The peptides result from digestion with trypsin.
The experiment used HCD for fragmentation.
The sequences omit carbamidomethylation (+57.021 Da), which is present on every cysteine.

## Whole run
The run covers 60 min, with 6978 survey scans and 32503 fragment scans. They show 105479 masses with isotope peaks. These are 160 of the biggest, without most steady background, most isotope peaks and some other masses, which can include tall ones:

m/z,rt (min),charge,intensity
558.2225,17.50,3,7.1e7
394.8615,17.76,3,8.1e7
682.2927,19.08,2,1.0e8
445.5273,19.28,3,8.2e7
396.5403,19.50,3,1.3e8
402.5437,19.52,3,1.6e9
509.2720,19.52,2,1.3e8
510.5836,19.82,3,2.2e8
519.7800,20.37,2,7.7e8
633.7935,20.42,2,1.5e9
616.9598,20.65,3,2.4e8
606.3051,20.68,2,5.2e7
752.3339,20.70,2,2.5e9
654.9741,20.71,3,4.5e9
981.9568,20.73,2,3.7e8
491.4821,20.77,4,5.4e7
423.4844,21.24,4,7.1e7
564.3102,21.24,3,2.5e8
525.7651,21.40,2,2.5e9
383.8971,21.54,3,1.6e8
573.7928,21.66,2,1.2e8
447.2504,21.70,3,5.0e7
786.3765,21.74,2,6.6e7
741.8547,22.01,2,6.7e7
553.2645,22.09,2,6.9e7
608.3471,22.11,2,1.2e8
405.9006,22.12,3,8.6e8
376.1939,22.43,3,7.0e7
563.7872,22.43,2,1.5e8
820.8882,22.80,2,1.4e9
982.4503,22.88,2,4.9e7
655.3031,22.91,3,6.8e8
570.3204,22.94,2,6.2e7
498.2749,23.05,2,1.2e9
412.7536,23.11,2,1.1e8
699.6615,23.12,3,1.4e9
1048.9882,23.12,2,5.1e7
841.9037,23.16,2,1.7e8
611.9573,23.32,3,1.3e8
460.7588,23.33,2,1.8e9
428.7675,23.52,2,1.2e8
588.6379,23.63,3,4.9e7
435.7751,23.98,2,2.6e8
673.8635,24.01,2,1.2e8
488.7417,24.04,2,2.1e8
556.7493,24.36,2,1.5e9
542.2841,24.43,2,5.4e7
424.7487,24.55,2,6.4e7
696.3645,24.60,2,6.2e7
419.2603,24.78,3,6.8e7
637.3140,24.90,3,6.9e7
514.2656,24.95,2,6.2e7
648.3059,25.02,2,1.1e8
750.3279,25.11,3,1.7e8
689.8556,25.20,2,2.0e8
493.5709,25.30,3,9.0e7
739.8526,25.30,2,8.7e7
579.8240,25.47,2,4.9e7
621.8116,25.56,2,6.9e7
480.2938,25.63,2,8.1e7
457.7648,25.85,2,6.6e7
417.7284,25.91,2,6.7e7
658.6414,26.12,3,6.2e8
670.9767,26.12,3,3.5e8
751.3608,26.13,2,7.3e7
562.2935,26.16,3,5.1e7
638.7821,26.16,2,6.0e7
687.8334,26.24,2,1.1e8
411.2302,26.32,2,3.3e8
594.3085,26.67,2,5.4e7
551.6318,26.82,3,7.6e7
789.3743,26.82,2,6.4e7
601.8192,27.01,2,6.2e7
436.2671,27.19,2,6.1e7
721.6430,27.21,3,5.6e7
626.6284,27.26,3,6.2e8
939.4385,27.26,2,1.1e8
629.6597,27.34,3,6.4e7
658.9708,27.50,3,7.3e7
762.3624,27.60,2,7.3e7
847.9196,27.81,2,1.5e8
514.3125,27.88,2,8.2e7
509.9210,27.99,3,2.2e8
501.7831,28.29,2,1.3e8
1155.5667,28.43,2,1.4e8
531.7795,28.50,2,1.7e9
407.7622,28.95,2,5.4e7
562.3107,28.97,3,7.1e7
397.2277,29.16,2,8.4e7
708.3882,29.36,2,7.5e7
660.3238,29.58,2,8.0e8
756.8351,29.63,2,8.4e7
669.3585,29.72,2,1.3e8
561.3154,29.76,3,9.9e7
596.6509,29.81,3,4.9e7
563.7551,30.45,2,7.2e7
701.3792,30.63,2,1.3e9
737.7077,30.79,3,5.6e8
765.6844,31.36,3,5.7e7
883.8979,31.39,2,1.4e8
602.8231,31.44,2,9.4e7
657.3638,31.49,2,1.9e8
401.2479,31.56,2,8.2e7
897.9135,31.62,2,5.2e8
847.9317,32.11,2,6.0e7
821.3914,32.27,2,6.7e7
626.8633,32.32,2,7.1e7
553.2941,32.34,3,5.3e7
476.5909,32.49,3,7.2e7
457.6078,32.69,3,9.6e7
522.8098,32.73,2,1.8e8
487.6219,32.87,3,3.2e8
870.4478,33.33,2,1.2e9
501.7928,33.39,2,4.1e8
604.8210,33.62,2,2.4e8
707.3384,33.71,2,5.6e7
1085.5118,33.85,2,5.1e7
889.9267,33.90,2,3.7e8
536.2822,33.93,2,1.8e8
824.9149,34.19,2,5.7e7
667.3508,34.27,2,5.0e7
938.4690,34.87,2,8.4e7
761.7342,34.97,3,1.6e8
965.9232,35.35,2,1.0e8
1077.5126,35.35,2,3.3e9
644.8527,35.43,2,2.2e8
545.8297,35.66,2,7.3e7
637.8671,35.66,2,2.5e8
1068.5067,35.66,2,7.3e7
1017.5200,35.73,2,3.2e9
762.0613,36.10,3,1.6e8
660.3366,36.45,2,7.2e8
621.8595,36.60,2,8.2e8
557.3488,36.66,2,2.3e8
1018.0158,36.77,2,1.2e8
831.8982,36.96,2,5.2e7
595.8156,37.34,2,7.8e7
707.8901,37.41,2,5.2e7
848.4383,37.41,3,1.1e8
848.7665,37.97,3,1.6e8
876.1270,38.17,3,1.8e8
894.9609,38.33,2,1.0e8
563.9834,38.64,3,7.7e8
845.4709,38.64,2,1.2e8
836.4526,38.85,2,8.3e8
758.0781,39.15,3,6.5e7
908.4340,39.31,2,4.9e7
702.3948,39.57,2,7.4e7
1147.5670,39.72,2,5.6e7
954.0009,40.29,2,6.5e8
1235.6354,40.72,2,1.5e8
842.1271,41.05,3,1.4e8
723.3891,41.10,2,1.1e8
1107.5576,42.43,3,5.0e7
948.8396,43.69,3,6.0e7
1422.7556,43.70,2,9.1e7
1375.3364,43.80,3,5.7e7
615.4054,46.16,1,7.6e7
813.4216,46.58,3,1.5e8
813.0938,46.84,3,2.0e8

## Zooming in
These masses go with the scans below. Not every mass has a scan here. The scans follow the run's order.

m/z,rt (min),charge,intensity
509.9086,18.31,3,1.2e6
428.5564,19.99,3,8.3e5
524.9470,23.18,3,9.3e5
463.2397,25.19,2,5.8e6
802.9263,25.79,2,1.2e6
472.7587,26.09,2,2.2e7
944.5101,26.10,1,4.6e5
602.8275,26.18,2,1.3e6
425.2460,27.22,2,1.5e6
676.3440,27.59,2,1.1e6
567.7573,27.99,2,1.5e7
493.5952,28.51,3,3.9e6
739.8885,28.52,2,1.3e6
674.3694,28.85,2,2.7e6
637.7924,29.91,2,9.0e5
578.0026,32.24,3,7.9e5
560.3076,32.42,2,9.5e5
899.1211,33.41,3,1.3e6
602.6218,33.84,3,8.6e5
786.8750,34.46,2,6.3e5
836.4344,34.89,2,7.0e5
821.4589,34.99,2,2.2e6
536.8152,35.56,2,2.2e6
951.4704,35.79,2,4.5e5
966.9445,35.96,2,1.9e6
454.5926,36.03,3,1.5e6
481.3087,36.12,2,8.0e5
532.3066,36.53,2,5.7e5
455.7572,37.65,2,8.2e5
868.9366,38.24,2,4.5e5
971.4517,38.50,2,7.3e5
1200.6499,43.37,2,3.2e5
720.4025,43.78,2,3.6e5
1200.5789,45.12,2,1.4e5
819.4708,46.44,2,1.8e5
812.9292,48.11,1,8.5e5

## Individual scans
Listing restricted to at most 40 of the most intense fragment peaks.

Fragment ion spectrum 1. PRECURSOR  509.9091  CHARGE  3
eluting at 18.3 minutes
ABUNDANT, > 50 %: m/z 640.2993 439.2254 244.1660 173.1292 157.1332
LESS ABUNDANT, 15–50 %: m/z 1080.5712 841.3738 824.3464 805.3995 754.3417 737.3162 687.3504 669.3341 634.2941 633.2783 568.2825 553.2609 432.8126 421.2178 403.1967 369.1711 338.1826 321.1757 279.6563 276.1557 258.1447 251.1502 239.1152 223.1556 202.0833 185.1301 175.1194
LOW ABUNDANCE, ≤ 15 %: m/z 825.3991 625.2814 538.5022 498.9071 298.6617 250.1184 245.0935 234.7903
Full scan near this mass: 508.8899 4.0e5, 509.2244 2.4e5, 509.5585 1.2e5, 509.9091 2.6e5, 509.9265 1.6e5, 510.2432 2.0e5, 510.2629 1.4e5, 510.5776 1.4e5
Matched peaks: y2 = 276.1557, y4 = 553.2609, y5 = 640.2993, y6 = 754.3417, y7 = 841.3738, b3 = 338.1826, b4 = 439.2254, b6 = 687.3504, y2-H2O = 258.1447, y6-NH3 = 737.3162, y7-NH3 = 824.3464, b4-H2O = 421.2178, b5-H2O = 568.2825, b6-H2O = 669.3341, a2 = 173.1292, int(SN) = 202.0833, int(LH-CO) = 223.1556, int(HT) = 239.1152, int(LH) = 251.1502
Candidate sequences:
1. SLHTFTSNSNYEK (prob. 99%)

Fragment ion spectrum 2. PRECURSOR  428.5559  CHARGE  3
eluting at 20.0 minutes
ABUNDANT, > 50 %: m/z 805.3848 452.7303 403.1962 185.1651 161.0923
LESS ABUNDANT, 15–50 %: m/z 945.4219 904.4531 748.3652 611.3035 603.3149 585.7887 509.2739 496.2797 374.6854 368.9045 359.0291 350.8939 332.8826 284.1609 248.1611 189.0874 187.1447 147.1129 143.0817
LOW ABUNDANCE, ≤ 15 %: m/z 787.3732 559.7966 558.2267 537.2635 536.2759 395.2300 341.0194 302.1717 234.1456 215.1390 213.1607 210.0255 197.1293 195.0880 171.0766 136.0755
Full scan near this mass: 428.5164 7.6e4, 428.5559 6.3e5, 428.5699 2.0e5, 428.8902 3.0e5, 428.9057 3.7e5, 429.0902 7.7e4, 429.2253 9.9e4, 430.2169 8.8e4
Matched peaks: y1 = 147.1129, y3 = 395.2300, y7 = 945.4219, y8++ = 537.2635, y9++ = 585.7887, Y immonium = 136.0755
Candidate sequences:
1. IPKEEYETFK (prob. 90%)

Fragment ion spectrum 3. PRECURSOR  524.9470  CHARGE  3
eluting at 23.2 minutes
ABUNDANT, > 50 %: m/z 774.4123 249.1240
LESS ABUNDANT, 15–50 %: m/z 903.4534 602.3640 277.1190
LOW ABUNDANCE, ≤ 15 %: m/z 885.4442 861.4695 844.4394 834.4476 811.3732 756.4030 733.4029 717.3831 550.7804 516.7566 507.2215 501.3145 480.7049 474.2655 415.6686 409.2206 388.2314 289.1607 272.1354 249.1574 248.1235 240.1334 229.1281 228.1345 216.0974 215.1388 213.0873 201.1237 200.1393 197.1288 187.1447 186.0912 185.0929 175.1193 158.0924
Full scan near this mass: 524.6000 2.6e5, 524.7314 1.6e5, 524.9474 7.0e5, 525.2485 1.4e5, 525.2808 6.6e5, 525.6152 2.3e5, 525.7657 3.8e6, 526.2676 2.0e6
Matched peaks: y6 = 733.4029, y7 = 861.4695, y7-NH3 = 844.4394, a2 = 216.0974
Candidate sequences:
1. NEQLNIQLDTEKK (prob. 60%)
Looks chimeric with: FEGDTLVNR/2 at m/z 525.77, with y1 = 175.1193, b2 = 277.1190, y2 = 289.1607, y3 = 388.2314, y4 = 501.3145, y5 = 602.3640, y7 = 774.4123, y8 = 903.4534

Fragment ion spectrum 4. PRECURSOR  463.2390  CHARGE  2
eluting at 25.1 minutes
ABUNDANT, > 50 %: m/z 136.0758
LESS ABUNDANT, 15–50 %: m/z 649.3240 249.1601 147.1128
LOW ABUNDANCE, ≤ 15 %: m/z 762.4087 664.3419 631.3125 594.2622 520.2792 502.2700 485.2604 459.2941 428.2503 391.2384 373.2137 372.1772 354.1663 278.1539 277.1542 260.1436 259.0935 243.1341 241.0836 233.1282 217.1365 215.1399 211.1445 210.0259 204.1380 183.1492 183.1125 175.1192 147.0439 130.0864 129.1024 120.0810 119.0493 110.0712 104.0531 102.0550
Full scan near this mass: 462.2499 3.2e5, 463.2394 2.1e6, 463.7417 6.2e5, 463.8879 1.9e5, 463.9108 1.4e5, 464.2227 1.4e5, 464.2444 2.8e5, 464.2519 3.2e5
Matched peaks: y1 = 147.1128, y2 = 278.1539, y3 = 391.2384, y4 = 520.2792, y5 = 649.3240, y6 = 762.4087, b2 = 277.1542, y1-H2O = 129.1024, y1-NH3 = 130.0864, y2-H2O = 260.1436, y4-H2O = 502.2700, y5-H2O = 631.3125, a2 = 249.1601, int(IE-CO) = 215.1399, int(EE-H2O) = 241.0836, int(IE) = 243.1341, int(EE) = 259.0935, int(IEE-H2O) = 354.1663, int(IEE) = 372.1772, int(IEEL) = 485.2604, E immonium = 102.0550, M immonium = 104.0531, Y immonium = 136.0758
Candidate sequences:
1. YIEELMK (prob. 99%)

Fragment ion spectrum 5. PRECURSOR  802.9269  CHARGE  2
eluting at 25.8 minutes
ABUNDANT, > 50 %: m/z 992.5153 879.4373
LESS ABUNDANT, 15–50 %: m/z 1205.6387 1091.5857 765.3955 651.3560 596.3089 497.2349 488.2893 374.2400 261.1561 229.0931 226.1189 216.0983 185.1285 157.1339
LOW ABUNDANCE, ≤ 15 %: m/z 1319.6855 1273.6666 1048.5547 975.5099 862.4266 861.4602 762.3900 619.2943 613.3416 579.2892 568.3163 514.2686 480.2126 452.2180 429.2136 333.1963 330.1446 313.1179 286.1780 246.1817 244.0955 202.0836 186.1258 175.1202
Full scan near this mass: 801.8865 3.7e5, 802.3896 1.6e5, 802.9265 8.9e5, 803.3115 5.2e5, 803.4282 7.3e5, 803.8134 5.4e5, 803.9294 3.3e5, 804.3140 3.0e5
Matched peaks: y2 = 261.1561, y3 = 374.2400, y4 = 488.2893, y5 = 651.3560, y6 = 765.3955, y7 = 879.4373, y8 = 992.5153, y9 = 1091.5857, y10 = 1205.6387, y11 = 1319.6855, b2 = 185.1285, b3 = 286.1780, b5 = 514.2686, b6 = 613.3416, y7-NH3 = 862.4266, y8-NH3 = 975.5099, b5-NH3 = 497.2349, b6-NH3 = 596.3089, a2 = 157.1339, int(TN) = 216.0983, int(NN) = 229.0931, int(TNN) = 330.1446, int(TNNV) = 429.2136
Candidate sequences:
1. ALTNNVINNYNINK (prob. 99%)

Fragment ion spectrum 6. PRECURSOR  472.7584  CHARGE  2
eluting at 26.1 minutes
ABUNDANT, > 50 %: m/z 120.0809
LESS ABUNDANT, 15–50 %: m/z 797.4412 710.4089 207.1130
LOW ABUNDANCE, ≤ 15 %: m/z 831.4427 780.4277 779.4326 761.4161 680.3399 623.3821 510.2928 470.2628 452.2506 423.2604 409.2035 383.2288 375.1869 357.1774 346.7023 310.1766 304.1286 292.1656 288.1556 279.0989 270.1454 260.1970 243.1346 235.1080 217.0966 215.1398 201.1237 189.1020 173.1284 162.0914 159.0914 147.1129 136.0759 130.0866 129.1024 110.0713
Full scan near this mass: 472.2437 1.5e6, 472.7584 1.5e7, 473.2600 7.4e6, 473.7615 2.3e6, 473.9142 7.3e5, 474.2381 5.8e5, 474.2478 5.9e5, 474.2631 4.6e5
Matched peaks: y1 = 147.1129, y2 = 310.1766, y3 = 423.2604, y4 = 510.2928, y5 = 623.3821, y6 = 710.4089, y7 = 797.4412, b2 = 235.1080, y1-H2O = 129.1024, y1-NH3 = 130.0866, y2-H2O = 292.1656, y6-H2O++ = 346.7023, y7-H2O = 779.4326, b2-H2O = 217.0966, b3-H2O = 304.1286, a2 = 207.1130, int(SI-CO) = 173.1284, int(SI) = 201.1237, int(SSI-H2O) = 270.1454, int(SSI) = 288.1556, int(SSIS) = 375.1869, F immonium = 120.0809, Y immonium = 136.0759
Candidate sequences:
1. FSSISIYK (prob. 99%)

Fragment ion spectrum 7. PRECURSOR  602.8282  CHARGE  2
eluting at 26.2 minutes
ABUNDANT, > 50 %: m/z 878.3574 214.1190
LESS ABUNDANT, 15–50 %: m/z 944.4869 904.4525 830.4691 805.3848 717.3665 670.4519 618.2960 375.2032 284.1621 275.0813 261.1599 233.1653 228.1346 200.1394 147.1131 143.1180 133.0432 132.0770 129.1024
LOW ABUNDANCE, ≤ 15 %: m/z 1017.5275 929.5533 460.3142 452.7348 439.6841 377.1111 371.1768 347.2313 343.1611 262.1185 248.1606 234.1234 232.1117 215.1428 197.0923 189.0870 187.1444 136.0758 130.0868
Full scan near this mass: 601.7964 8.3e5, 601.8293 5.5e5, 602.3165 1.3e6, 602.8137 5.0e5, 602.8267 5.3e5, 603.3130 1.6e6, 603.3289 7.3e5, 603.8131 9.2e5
Matched peaks: y5 = 618.2960, y6 = 717.3665, y8 = 944.4869, b2 = 261.1599, b3 = 375.2032, a2 = 233.1653
Candidate sequences:
1. IFNIVQNNSR (prob. 90%)

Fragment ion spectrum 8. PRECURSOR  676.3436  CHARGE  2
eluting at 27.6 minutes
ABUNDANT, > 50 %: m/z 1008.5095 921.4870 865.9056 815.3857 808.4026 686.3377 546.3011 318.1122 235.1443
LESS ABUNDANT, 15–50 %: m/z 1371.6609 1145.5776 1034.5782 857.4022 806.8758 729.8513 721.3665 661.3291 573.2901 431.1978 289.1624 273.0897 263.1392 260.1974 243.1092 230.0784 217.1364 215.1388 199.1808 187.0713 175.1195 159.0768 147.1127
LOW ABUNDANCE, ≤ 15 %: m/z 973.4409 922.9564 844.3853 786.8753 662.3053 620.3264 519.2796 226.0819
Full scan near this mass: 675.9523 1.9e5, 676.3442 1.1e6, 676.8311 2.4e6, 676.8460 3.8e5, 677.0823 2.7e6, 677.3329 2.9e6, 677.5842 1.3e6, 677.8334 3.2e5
Matched peaks: y1 = 147.1127, y2 = 260.1974, y5 = 519.2796, y6 = 620.3264, y7 = 721.3665, y8 = 808.4026, y9 = 921.4870, y10 = 1034.5782, b2 = 187.0713, b3 = 318.1122, b4 = 431.1978, b8-H2O = 815.3857, a2 = 159.0768
Candidate sequences:
1. DAMILSTTGSDIK (prob. 99%)
Looks chimeric with: YVNQGGLELTGNSPEHSLFDKENR/4 at m/z 676.83, with y1 = 175.1195, b2 = 263.1392, y2 = 289.1624, y4 = 546.3011, y5 = 661.3291, y8 = 1008.5095, y9 = 1145.5776, y11 = 1371.6609

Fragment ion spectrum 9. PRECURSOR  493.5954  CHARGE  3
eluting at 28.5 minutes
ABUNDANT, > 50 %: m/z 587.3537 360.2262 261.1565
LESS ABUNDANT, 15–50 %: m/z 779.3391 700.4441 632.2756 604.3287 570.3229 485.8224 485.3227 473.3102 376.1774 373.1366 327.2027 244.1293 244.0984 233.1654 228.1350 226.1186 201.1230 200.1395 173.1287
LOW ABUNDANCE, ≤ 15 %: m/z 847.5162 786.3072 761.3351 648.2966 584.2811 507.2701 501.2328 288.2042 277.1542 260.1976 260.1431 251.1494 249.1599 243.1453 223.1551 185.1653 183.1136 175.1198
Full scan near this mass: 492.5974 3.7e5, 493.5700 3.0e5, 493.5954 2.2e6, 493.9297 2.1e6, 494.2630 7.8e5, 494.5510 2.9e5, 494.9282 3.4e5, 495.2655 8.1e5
Matched peaks: y2 = 261.1565, y3 = 360.2262, y4 = 473.3102, y5 = 587.3537, y6 = 700.4441, y7 = 847.5162, b2 = 260.1431, b5 = 632.2756, b6 = 779.3391, y2-H2O = 243.1453, y2-NH3 = 244.1293, y5-NH3 = 570.3229, b6-H2O = 761.3351, int(LN-CO) = 200.1395, int(LN) = 228.1350, int(NLV) = 327.2027, int(NEE) = 373.1366, int(KNEE) = 501.2328
Candidate sequences:
1. MKNEEFLNLVNK (prob. 99%)

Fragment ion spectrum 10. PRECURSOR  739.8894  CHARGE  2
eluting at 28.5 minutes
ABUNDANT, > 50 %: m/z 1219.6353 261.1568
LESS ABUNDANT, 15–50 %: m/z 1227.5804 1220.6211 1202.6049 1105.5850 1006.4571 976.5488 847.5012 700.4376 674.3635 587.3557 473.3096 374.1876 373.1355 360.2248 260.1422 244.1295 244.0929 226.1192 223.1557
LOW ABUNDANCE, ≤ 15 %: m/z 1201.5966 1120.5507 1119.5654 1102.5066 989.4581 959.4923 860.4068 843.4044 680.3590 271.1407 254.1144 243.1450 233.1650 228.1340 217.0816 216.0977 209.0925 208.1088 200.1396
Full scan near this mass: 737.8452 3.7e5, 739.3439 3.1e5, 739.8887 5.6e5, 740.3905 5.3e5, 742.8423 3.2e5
The same neutral mass as scan 9, in a different charge state and at about the same time. Recurring here: that scan's b2, y2, y3, y4, y5, y6 and y7.
Matched peaks: y2 = 261.1568, y3 = 360.2248, y4 = 473.3096, y5 = 587.3557, y6 = 700.4376, y7 = 847.5012, y8 = 976.5488, y9 = 1105.5850, y10 = 1219.6353, y11++ = 674.3635, b2 = 260.1422, b3 = 374.1876, b8 = 1006.4571, b9 = 1119.5654, y2-H2O = 243.1450, y2-NH3 = 244.1295, y10-NH3 = 1202.6049, b8-NH3 = 989.4581, b9-NH3 = 1102.5066, b10-NH3 = 1201.5966, int(LN-CO) = 200.1396, int(NE-CO) = 216.0977, int(LN) = 228.1340, int(NE) = 244.0929, int(NEE) = 373.1355
Candidate sequences:
1. MKNEEFLNLVNK (prob. 99%)

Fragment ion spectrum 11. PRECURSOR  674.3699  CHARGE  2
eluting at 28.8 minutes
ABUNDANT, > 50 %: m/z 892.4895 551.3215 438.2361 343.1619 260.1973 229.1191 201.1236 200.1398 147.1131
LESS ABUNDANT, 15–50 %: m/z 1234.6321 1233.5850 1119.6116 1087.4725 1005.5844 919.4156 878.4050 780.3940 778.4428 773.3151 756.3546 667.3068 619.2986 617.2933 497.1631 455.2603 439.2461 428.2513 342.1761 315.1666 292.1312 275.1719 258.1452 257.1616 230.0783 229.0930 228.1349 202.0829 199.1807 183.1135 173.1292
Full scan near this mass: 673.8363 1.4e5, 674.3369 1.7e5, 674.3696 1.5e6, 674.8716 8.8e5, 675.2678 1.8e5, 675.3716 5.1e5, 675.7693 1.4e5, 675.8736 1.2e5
Matched peaks: y1 = 147.1131, y2 = 275.1719, y3 = 438.2361, y4 = 551.3215, y6 = 778.4428, y7 = 892.4895, y8 = 1005.5844, y9 = 1119.6116, y10 = 1234.6321, b2 = 229.1191, b3 = 343.1619, y2-H2O = 257.1616, y2-NH3 = 258.1452, b6-NH3 = 667.3068, b7-NH3 = 780.3940, a2 = 201.1236, a3 = 315.1666, int(NL-CO) = 200.1398, int(DN-CO) = 202.0829, int(NL) = 228.1349, int(NN) = 229.0930, int(DN) = 230.0783, int(YQ) = 292.1312, int(NLN) = 342.1761, int(LNNI) = 455.2603
Candidate sequences:
1. LDNLNNIIYQK (prob. 99%)

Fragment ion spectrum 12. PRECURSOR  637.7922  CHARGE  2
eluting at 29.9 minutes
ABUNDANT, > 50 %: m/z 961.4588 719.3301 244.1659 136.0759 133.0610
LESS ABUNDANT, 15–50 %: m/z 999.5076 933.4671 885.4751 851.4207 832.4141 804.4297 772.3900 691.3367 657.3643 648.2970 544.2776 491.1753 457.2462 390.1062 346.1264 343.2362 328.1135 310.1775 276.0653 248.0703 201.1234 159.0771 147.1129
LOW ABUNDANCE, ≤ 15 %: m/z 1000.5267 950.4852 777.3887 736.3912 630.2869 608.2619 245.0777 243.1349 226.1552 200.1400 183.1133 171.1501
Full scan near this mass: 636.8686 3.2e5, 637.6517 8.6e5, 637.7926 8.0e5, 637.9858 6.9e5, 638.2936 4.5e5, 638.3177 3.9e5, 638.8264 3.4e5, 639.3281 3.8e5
Matched peaks: y1 = 147.1129, y2 = 310.1775, y3 = 457.2462, y4 = 544.2776, y5 = 657.3643, y6 = 772.3900, y7 = 885.4751, y8 = 999.5076, b2 = 276.0653, b3 = 390.1062, a2 = 248.0703, Y immonium = 136.0759
Candidate sequences:
1. DCNIDISFYK (prob. 99%)

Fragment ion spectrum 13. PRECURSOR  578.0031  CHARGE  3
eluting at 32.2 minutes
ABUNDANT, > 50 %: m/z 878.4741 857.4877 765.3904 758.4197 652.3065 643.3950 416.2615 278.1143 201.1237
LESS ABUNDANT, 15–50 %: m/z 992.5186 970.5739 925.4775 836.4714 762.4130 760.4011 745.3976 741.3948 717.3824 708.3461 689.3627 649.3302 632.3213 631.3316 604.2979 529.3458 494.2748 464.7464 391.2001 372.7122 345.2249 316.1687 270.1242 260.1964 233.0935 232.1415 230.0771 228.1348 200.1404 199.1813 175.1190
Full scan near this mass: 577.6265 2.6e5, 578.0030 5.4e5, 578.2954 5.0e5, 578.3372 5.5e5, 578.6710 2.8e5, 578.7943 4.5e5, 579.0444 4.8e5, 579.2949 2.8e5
Matched peaks: y1 = 175.1190, y2 = 232.1415, y3 = 345.2249, y4 = 416.2615, y5 = 529.3458, y6 = 643.3950, y7 = 758.4197, y8 = 857.4877, y9 = 970.5739, b6 = 649.3302, b7 = 762.4130, y7-NH3 = 741.3948, b5-H2O = 494.2748, b6-H2O = 631.3316, b6-NH3 = 632.3213, b6-H2O++ = 316.1687, b7-NH3 = 745.3976, b7-H2O++ = 372.7122, int(VQ-CO) = 200.1404, int(VQ) = 228.1348, int(N[Deamidated]N) = 230.0771
Candidate sequences:
1. QGVVQHLLVN[Deamidated]NLAIGR (prob. 98%)

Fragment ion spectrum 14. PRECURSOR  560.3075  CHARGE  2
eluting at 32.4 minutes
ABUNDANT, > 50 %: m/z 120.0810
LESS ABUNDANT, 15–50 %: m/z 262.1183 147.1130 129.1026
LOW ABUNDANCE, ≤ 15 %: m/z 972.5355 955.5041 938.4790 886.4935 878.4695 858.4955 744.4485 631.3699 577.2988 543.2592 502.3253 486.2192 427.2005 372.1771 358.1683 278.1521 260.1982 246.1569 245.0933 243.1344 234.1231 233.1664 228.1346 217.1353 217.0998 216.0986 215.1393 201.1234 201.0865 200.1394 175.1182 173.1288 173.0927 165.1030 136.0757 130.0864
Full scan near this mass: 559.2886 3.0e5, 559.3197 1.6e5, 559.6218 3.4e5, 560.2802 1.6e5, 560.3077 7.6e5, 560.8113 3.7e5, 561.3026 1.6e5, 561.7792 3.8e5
Matched peaks: y1 = 147.1130, y2 = 260.1982, y4 = 502.3253, y5 = 631.3699, y6 = 744.4485, y7 = 858.4955, y8 = 972.5355, b2 = 262.1183, y1-H2O = 129.1026, y1-NH3 = 130.0864, b2-NH3 = 245.0933, b8-H2O = 955.5041, a2 = 234.1231, int(NL-CO) = 200.1394, int(LE-CO) = 215.1393, int(NL) = 228.1346, int(LE) = 243.1344, int(LEE) = 372.1771, int(NLEE) = 486.2192, F immonium = 120.0810
Candidate sequences:
1. FNNLEELIK (prob. 99%)

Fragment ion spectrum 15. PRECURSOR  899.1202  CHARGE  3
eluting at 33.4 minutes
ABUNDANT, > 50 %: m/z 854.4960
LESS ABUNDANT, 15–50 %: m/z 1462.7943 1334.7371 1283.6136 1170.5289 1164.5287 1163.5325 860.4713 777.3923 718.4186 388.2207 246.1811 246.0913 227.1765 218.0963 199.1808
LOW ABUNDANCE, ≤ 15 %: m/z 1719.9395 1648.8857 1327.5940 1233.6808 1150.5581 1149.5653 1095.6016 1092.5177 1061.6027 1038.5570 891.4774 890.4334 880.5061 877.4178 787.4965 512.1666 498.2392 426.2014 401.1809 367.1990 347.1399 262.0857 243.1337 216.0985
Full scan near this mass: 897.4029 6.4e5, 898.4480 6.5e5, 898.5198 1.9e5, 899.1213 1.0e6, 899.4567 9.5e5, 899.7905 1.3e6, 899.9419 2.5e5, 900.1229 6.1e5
Matched peaks: y2 = 246.1811, y6 = 718.4186, y9 = 1061.6027, y11 = 1233.6808, y12 = 1334.7371, y13 = 1462.7943, y15 = 1648.8857, y16 = 1719.9395, y16++ = 860.4713, y19++ = 1038.5570, b2 = 246.0913, b3 = 347.1399, a2 = 218.0963
Candidate sequences:
1. NMTCIENIASVQTTATNKPIFDVK (prob. 90%)

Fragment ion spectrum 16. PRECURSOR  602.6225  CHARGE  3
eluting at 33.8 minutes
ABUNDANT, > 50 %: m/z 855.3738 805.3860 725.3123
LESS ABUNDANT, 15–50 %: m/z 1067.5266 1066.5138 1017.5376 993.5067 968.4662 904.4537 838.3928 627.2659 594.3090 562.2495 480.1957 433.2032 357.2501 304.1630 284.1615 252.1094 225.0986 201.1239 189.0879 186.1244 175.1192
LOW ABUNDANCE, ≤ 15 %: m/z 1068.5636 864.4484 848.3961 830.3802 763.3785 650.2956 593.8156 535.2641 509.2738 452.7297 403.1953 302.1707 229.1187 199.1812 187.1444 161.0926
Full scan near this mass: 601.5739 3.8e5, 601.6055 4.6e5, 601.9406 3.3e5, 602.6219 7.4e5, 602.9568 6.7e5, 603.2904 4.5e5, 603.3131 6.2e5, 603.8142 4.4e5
Matched peaks: y1 = 175.1192, y2 = 304.1630, y3 = 433.2032, y4 = 562.2495, y5 = 725.3123, y6 = 838.3928, y8 = 1066.5138, b2 = 252.1094, b4 = 480.1957, b5 = 627.2659, b7 = 855.3738, b8 = 968.4662, int(ID-CO) = 201.1239, int(ID) = 229.1187, y8 isotope = 1067.5266
Candidate sequences:
1. NHNNFIDILYEEER (prob. 99%)

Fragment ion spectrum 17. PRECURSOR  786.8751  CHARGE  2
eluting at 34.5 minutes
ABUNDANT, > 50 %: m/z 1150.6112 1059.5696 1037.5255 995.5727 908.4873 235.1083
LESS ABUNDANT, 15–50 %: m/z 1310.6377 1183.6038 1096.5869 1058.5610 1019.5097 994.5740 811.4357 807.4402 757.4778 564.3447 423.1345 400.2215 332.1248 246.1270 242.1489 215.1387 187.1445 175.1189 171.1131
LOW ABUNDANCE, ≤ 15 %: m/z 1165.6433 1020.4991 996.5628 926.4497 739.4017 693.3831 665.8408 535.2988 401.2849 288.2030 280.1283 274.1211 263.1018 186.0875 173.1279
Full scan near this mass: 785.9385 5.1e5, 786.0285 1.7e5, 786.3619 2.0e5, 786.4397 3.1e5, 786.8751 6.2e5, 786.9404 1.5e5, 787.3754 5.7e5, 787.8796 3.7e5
Matched peaks: y1 = 175.1189, y2 = 288.2030, y3 = 401.2849, y4 = 564.3447, y5 = 693.3831, y6 = 807.4402, y7 = 908.4873, y8 = 1037.5255, y9 = 1150.6112, y10 = 1310.6377, b2 = 263.1018, b3 = 423.1345, y8-H2O = 1019.5097, y8-NH3 = 1020.4991, a2 = 235.1083, int(CL-CO) = 246.1270, int(CL) = 274.1211
Candidate sequences:
1. DFCLETNEYLIR (prob. 99%)

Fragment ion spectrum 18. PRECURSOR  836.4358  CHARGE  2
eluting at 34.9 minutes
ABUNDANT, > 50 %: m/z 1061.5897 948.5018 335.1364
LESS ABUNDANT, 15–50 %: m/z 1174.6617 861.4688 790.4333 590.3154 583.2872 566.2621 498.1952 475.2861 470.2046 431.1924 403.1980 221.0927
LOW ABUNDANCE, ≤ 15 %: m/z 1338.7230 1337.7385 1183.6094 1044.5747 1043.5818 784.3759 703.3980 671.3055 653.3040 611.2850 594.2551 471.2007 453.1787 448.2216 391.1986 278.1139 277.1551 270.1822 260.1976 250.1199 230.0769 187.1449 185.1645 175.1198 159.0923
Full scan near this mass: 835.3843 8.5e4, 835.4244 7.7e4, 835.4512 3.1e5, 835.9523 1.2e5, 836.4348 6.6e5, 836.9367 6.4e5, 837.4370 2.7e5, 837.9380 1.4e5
Matched peaks: y2 = 260.1976, y4 = 475.2861, y5 = 590.3154, y6 = 703.3980, y7 = 790.4333, y8 = 861.4688, y9 = 948.5018, y10 = 1061.5897, y11 = 1174.6617, y12 = 1337.7385, b2 = 221.0927, b3 = 335.1364, b4 = 498.1952, b5 = 611.2850, y10-H2O = 1043.5818, b5-NH3 = 594.2551, a4 = 470.2046, a5 = 583.2872, int(DN) = 230.0769, int(NY-CO) = 250.1199, int(YL) = 277.1551, int(NY) = 278.1139, int(NYL) = 391.1986, int(GNYL) = 448.2216
Candidate sequences:
1. YGNYLLSASLDNTLK (prob. 99%)

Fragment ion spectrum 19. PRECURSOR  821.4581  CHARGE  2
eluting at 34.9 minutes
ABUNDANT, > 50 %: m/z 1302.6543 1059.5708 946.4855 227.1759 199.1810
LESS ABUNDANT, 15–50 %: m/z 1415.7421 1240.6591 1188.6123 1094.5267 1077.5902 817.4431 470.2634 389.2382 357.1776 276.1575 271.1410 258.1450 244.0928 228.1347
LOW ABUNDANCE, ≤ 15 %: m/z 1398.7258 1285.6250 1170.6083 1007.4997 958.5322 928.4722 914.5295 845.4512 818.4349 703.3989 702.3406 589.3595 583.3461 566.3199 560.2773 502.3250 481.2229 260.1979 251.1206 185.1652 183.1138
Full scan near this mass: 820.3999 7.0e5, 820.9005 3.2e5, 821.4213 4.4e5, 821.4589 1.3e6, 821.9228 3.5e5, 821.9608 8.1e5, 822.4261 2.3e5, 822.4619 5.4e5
Matched peaks: y2 = 276.1575, y3 = 389.2382, y4 = 502.3250, y5 = 589.3595, y6 = 703.3989, y7 = 817.4431, y8 = 946.4855, y9 = 1059.5708, y10 = 1188.6123, y11 = 1302.6543, y12 = 1415.7421, b2 = 227.1759, b5 = 583.3461, y2-H2O = 258.1450, y8-H2O = 928.4722, y10-H2O = 1170.6083, y11-NH3 = 1285.6250, y12-NH3 = 1398.7258, b5-NH3 = 566.3199, a2 = 199.1810, int(IN) = 228.1347, int(NE) = 244.0928, int(INE) = 357.1776, int(LINE) = 470.2634
Candidate sequences:
1. LLINEIENNSLIEK (prob. 99%)
Looks chimeric with: AAQMYYDQINAILK/2 at m/z 821.42, with y2 = 260.1979, b3 = 271.1410, y8 = 914.5295, y9 = 1077.5902, y10 = 1240.6591

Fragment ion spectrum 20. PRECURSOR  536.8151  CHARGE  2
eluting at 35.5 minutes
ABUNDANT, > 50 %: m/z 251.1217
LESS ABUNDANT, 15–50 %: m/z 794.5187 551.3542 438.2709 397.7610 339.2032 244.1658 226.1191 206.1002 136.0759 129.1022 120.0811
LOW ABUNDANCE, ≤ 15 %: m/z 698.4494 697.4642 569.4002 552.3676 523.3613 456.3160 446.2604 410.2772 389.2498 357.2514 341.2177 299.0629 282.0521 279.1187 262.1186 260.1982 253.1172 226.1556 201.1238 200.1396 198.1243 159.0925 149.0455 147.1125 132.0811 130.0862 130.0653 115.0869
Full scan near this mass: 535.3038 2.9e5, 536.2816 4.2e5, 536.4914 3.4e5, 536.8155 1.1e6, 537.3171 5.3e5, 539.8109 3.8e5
Matched peaks: y1 = 147.1125, y2 = 244.1658, y3 = 357.2514, y4 = 456.3160, y5 = 569.4002, y6 = 697.4642, y7 = 794.5187, y7++ = 397.7610, b2 = 279.1187, y1-H2O = 129.1022, y1-NH3 = 130.0862, y2-H2O = 226.1556, y5-NH3 = 552.3676, y7-NH3++ = 389.2498, a2 = 251.1217, int(PQ-CO) = 198.1243, int(PQ) = 226.1191, int(PQI) = 339.2032, int(QIV) = 341.2177, int(PQIV) = 438.2709, int(PQIVI) = 551.3542, F immonium = 120.0811
Candidate sequences:
1. MFPQIVIPK (prob. 99%)

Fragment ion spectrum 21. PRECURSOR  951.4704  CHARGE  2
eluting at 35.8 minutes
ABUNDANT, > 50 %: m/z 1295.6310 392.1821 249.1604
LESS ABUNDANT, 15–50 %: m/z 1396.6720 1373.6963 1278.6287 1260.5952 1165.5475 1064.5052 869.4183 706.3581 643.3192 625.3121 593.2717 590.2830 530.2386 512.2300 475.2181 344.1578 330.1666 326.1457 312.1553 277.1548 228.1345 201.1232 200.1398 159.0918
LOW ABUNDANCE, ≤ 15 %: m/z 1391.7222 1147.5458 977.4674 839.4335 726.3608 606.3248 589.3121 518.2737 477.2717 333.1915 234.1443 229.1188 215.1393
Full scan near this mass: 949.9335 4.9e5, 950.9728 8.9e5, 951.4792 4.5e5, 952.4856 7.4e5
Matched peaks: y2 = 234.1443, y5 = 593.2717, y6 = 706.3581, y7 = 869.4183, y11 = 1295.6310, y12 = 1396.6720, b2 = 277.1548, b3 = 392.1821, a2 = 249.1604, int(IN-CO) = 200.1398, int(ID-CO) = 201.1232, int(LT) = 215.1393, int(IN) = 228.1345, int(ID) = 229.1188, int(DLT-H2O) = 312.1553, int(DLT) = 330.1666, int(PDTLY) = 590.2830
Candidate sequences:
1. YIDLTPDTLYINNMSK with an M+1 precursor (prob. 90%)

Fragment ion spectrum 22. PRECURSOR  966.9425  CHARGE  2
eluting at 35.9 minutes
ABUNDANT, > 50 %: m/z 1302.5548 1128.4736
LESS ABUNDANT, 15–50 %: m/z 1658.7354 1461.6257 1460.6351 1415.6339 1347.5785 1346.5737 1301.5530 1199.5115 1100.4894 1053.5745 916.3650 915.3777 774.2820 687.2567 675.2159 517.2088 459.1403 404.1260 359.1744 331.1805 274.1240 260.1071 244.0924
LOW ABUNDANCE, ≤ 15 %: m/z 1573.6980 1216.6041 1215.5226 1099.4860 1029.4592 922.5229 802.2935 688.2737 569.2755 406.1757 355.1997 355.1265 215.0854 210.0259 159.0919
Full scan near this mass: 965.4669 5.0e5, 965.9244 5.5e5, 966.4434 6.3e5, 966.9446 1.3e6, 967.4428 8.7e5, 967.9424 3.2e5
Matched peaks: y8 = 922.5229, y9 = 1053.5745, y10 = 1216.6041
Candidate sequences:
1. GNSNDDNYMSAYLEVIK (prob. 60%)

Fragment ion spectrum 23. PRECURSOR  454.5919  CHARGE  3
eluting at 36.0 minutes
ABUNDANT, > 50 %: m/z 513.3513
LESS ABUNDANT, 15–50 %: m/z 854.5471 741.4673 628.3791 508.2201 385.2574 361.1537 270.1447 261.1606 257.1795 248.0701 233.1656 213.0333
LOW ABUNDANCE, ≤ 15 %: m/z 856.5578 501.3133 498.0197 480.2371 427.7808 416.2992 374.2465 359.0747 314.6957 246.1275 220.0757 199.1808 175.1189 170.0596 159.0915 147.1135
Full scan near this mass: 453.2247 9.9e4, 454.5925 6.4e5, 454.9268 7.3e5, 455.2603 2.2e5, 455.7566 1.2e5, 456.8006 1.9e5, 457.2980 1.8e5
Matched peaks: y1 = 147.1135, y3 = 416.2992, y4 = 513.3513, y4++ = 257.1795, y5 = 628.3791, y5++ = 314.6957, y6 = 741.4673, y7 = 854.5471, y7++ = 427.7808, y8++ = 501.3133, b2 = 248.0701, b3 = 361.1537, b4 = 508.2201, a2 = 220.0757, int(LF-CO) = 233.1656, int(LF) = 261.1606, int(LFL) = 374.2465
Candidate sequences:
1. SCLFLLDPLRK (prob. 99%)

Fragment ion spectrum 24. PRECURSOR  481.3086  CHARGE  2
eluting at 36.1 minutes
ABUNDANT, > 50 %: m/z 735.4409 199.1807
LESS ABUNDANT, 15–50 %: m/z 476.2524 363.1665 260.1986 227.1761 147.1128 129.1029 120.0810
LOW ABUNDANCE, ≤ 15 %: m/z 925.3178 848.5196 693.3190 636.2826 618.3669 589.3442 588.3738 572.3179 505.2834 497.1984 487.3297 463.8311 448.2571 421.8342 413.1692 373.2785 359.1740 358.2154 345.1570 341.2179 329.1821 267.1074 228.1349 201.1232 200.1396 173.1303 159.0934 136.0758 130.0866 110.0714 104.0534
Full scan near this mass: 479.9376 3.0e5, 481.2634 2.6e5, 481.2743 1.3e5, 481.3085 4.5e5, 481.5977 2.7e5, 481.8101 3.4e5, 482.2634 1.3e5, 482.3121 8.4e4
Matched peaks: y1 = 147.1128, y2 = 260.1986, y3 = 373.2785, y4 = 487.3297, y5 = 588.3738, y6 = 735.4409, y7 = 848.5196, b2 = 227.1761, b5 = 589.3442, y1-H2O = 129.1029, y1-NH3 = 130.0866, b5-NH3 = 572.3179, a2 = 199.1807, int(NL-CO) = 200.1396, int(NL) = 228.1349, int(TNL) = 329.1821, int(NLI) = 341.2179, int(FTN-H2O) = 345.1570, int(FTN) = 363.1665, int(IFTN) = 476.2524, F immonium = 120.0810
Candidate sequences:
1. LIFTNLIK (prob. 90%)
2. LLFTNILK (prob. 10%)
These differ only by I and L, which have the same mass.

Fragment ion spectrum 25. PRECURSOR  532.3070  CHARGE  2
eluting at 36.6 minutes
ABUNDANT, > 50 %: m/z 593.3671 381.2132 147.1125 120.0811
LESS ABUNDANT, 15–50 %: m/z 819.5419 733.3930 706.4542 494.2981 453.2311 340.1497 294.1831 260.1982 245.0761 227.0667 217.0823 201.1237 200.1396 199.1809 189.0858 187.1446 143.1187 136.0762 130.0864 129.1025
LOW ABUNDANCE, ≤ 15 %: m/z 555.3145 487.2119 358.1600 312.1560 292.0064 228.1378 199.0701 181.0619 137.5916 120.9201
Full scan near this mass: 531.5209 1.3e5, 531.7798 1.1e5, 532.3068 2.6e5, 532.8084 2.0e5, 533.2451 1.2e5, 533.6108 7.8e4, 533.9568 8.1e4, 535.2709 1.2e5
Matched peaks: y1 = 147.1125, y2 = 294.1831, y3 = 381.2132, y4 = 494.2981, y5 = 593.3671, y6 = 706.4542, y7 = 819.5419, b2 = 245.0761, b3 = 358.1600, y1-H2O = 129.1025, y1-NH3 = 130.0864, b2-H2O = 227.0667, b3-H2O = 340.1497, b4-H2O = 453.2311, a2 = 217.0823, int(LS) = 201.1237, F immonium = 120.0811
Candidate sequences:
1. EDLIVLSFK (prob. 99%)

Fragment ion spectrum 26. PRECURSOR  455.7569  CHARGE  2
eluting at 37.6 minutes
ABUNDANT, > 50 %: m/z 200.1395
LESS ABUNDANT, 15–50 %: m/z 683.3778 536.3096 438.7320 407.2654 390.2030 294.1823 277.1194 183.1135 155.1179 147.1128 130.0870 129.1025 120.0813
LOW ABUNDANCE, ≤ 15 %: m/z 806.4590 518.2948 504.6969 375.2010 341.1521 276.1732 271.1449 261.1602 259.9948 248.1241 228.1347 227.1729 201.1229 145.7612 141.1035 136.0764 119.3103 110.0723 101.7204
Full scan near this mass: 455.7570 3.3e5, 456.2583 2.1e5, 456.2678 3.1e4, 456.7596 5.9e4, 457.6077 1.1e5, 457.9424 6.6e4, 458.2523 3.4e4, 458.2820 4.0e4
Matched peaks: y1 = 147.1128, y2 = 294.1823, y3 = 407.2654, y4 = 536.3096, y5 = 683.3778, b2 = 228.1347, b3 = 375.2010, y1-H2O = 129.1025, y1-NH3 = 130.0870, y2-H2O = 276.1732, y4-H2O = 518.2948, a2 = 200.1395, int(LF) = 261.1602, int(FE) = 277.1194, int(LFE) = 390.2030, F immonium = 120.0813
Candidate sequences:
1. NLFEIFK (prob. 99%)

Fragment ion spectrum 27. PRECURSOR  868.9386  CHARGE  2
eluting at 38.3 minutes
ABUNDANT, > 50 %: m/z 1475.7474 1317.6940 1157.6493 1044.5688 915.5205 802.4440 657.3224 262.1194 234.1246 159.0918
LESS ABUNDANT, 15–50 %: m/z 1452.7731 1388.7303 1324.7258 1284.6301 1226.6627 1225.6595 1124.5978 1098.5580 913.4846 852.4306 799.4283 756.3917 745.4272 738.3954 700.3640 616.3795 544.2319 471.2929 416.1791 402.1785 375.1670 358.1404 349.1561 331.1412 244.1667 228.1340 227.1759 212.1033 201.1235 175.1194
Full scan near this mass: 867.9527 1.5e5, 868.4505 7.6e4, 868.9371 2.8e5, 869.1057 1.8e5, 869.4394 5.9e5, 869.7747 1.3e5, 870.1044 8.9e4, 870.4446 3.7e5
Matched peaks: y1 = 175.1194, y5 = 616.3795, y6 = 745.4272, y7 = 802.4440, y8 = 915.5205, y9 = 1044.5688, y10 = 1157.6493, y11 = 1317.6940, y12 = 1388.7303, y13 = 1475.7474, b2 = 262.1194, b3 = 349.1561, b3-H2O = 331.1412, b4-H2O = 402.1785, a2 = 234.1246, int(SL) = 201.1235, int(LL) = 227.1759
Candidate sequences:
1. NFSACLELGESLLQR (prob. 99%)

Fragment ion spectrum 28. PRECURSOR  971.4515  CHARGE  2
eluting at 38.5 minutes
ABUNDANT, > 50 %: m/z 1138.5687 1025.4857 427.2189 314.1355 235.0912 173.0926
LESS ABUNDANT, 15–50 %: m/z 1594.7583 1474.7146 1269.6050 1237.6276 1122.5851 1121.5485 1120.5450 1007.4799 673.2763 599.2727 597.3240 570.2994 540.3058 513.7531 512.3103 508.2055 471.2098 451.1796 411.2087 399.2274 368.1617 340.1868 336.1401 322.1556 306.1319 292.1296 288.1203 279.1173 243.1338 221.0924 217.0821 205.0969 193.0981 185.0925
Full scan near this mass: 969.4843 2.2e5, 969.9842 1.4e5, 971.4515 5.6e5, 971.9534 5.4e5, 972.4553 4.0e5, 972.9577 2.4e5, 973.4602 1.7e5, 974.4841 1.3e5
Matched peaks: y2 = 235.0912, y3 = 306.1319, y6 = 673.2763, b2 = 185.0925, b3 = 314.1355, b4 = 427.2189, b5 = 540.3058, b6 = 597.3240, b11 = 1025.4857, b12 = 1138.5687, b13 = 1269.6050, y2-H2O = 217.0821, y3-H2O = 288.1203, y4-H2O = 451.1796, y5-H2O = 508.2055, b11-H2O = 1007.4799, b12-H2O = 1120.5450, b12-NH3 = 1121.5485, a5 = 512.3103, int(AT) = 173.0926, int(GY-CO) = 193.0981, int(FG) = 205.0969, int(GY) = 221.0924, int(EL) = 243.1338, int(MF) = 279.1173, int(GYA) = 292.1296, int(MFG) = 336.1401, int(PEL) = 340.1868, int(FGY) = 368.1617
Candidate sequences:
1. SPELIGAGDQGIMFGYATD (prob. 99%)

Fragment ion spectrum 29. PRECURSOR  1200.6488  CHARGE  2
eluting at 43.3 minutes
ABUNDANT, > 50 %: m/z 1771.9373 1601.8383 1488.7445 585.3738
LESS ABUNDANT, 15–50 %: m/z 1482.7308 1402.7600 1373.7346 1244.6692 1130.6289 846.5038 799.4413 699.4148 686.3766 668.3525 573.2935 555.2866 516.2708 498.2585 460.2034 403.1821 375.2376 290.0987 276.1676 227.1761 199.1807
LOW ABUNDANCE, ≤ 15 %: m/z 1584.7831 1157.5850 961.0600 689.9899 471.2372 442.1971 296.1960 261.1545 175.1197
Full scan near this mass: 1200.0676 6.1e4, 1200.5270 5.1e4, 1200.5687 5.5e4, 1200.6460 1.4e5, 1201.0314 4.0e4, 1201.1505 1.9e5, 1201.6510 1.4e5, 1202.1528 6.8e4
Matched peaks: y1 = 175.1197, y2 = 276.1676, y3 = 375.2376, y5 = 585.3738, y6 = 699.4148, y10 = 1130.6289, y11 = 1244.6692, y12 = 1373.7346, y13 = 1488.7445, y14 = 1601.8383, y16 = 1771.9373, b2 = 227.1761, b5 = 516.2708, b7 = 686.3766, y14-NH3 = 1584.7831, b3-H2O = 296.1960, b5-H2O = 498.2585, b7-H2O = 668.3525, a2 = 199.1807, int(SSD) = 290.0987, int(ISSD) = 403.1821
Candidate sequences:
1. LISSDLGILDENGNLFNPIVTR (prob. 99%)

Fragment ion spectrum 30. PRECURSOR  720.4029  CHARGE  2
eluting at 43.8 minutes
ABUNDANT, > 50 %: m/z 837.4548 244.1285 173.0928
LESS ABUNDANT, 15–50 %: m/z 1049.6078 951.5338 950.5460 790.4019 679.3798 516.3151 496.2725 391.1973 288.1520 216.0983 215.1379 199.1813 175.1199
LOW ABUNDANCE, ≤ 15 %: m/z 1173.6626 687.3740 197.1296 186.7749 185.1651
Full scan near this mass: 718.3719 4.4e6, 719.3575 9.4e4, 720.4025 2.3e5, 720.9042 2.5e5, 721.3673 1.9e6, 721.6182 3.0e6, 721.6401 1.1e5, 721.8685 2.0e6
Matched peaks: y4 = 496.2725, y7 = 837.4548, y8 = 950.5460, y9 = 1049.6078, b2 = 173.0928, b3 = 244.1285, b4 = 391.1973
Candidate sequences:
1. TAAFVLPMLSYVK (prob. 99%)

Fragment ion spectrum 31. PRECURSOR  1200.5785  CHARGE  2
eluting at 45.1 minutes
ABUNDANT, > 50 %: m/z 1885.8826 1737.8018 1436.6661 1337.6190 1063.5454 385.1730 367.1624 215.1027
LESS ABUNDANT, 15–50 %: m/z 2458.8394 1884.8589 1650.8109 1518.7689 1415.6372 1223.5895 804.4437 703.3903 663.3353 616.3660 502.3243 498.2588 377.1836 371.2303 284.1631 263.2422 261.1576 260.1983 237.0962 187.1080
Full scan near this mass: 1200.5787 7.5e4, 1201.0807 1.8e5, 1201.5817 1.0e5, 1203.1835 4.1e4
Matched peaks: y2 = 260.1983, y4 = 502.3243, y5 = 616.3660, y6 = 703.3903, y7 = 804.4437, y10 = 1223.5895, y12 = 1436.6661, y14 = 1650.8109, y15 = 1737.8018, y16 = 1884.8589, b2 = 215.1027, b6 = 663.3353, b10 = 1063.5454, b12 = 1337.6190, y3-H2O = 371.2303, b4-H2O = 385.1730, b5-H2O = 498.2588, a2 = 187.1080, int(LF) = 261.1576
Candidate sequences:
1. DVSTLFSDVVNCMQTSNIELK (prob. 99%)

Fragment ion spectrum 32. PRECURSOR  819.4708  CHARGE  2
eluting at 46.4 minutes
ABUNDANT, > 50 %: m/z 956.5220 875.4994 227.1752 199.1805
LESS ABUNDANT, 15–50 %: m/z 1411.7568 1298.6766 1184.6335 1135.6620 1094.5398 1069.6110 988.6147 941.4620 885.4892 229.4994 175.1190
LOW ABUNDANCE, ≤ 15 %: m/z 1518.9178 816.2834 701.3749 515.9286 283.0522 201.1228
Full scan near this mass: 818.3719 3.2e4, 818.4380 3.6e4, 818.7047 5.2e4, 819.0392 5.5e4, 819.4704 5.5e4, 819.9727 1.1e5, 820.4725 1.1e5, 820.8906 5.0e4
Matched peaks: y1 = 175.1190, y5 = 701.3749, y7 = 885.4892, y8 = 956.5220, y9 = 1069.6110, y11 = 1298.6766, y12 = 1411.7568, b2 = 227.1752, a2 = 199.1805
Candidate sequences:
1. IIIDNLAAILYSYR (prob. 98%)

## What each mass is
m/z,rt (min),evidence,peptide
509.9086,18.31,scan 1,SLHTFTSNSNYEK
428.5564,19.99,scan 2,IPKEEYETFK
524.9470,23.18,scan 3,NEQLNIQLDTEKK (uncertain)
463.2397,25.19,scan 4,YIEELMK
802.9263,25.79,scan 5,ALTNNVINNYNINK
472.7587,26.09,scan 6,FSSISIYK
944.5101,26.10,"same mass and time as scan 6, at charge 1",FSSISIYK
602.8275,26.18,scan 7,IFNIVQNNSR
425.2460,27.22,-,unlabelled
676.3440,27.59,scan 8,DAMILSTTGSDIK
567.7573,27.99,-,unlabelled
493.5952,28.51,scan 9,MKNEEFLNLVNK
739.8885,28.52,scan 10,MKNEEFLNLVNK
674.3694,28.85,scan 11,LDNLNNIIYQK
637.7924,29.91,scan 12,DCNIDISFYK
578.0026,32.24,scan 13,QGVVQHLLVN[Deamidated]NLAIGR
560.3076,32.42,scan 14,FNNLEELIK
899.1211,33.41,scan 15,NMTCIENIASVQTTATNKPIFDVK
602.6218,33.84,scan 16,NHNNFIDILYEEER
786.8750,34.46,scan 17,DFCLETNEYLIR
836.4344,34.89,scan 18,YGNYLLSASLDNTLK
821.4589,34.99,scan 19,LLINEIENNSLIEK
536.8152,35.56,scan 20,MFPQIVIPK
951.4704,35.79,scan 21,YIDLTPDTLYINNMSK with an M+1 precursor
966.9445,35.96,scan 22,GNSNDDNYMSAYLEVIK (uncertain)
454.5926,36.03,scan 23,SCLFLLDPLRK
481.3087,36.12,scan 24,LIFTNLIK
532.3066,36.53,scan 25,EDLIVLSFK
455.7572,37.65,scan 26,NLFEIFK
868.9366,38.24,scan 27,NFSACLELGESLLQR
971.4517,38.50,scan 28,SPELIGAGDQGIMFGYATD
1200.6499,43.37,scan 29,LISSDLGILDENGNLFNPIVTR
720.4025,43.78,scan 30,TAAFVLPMLSYVK
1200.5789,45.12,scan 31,DVSTLFSDVVNCMQTSNIELK
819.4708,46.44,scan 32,IIIDNLAAILYSYR
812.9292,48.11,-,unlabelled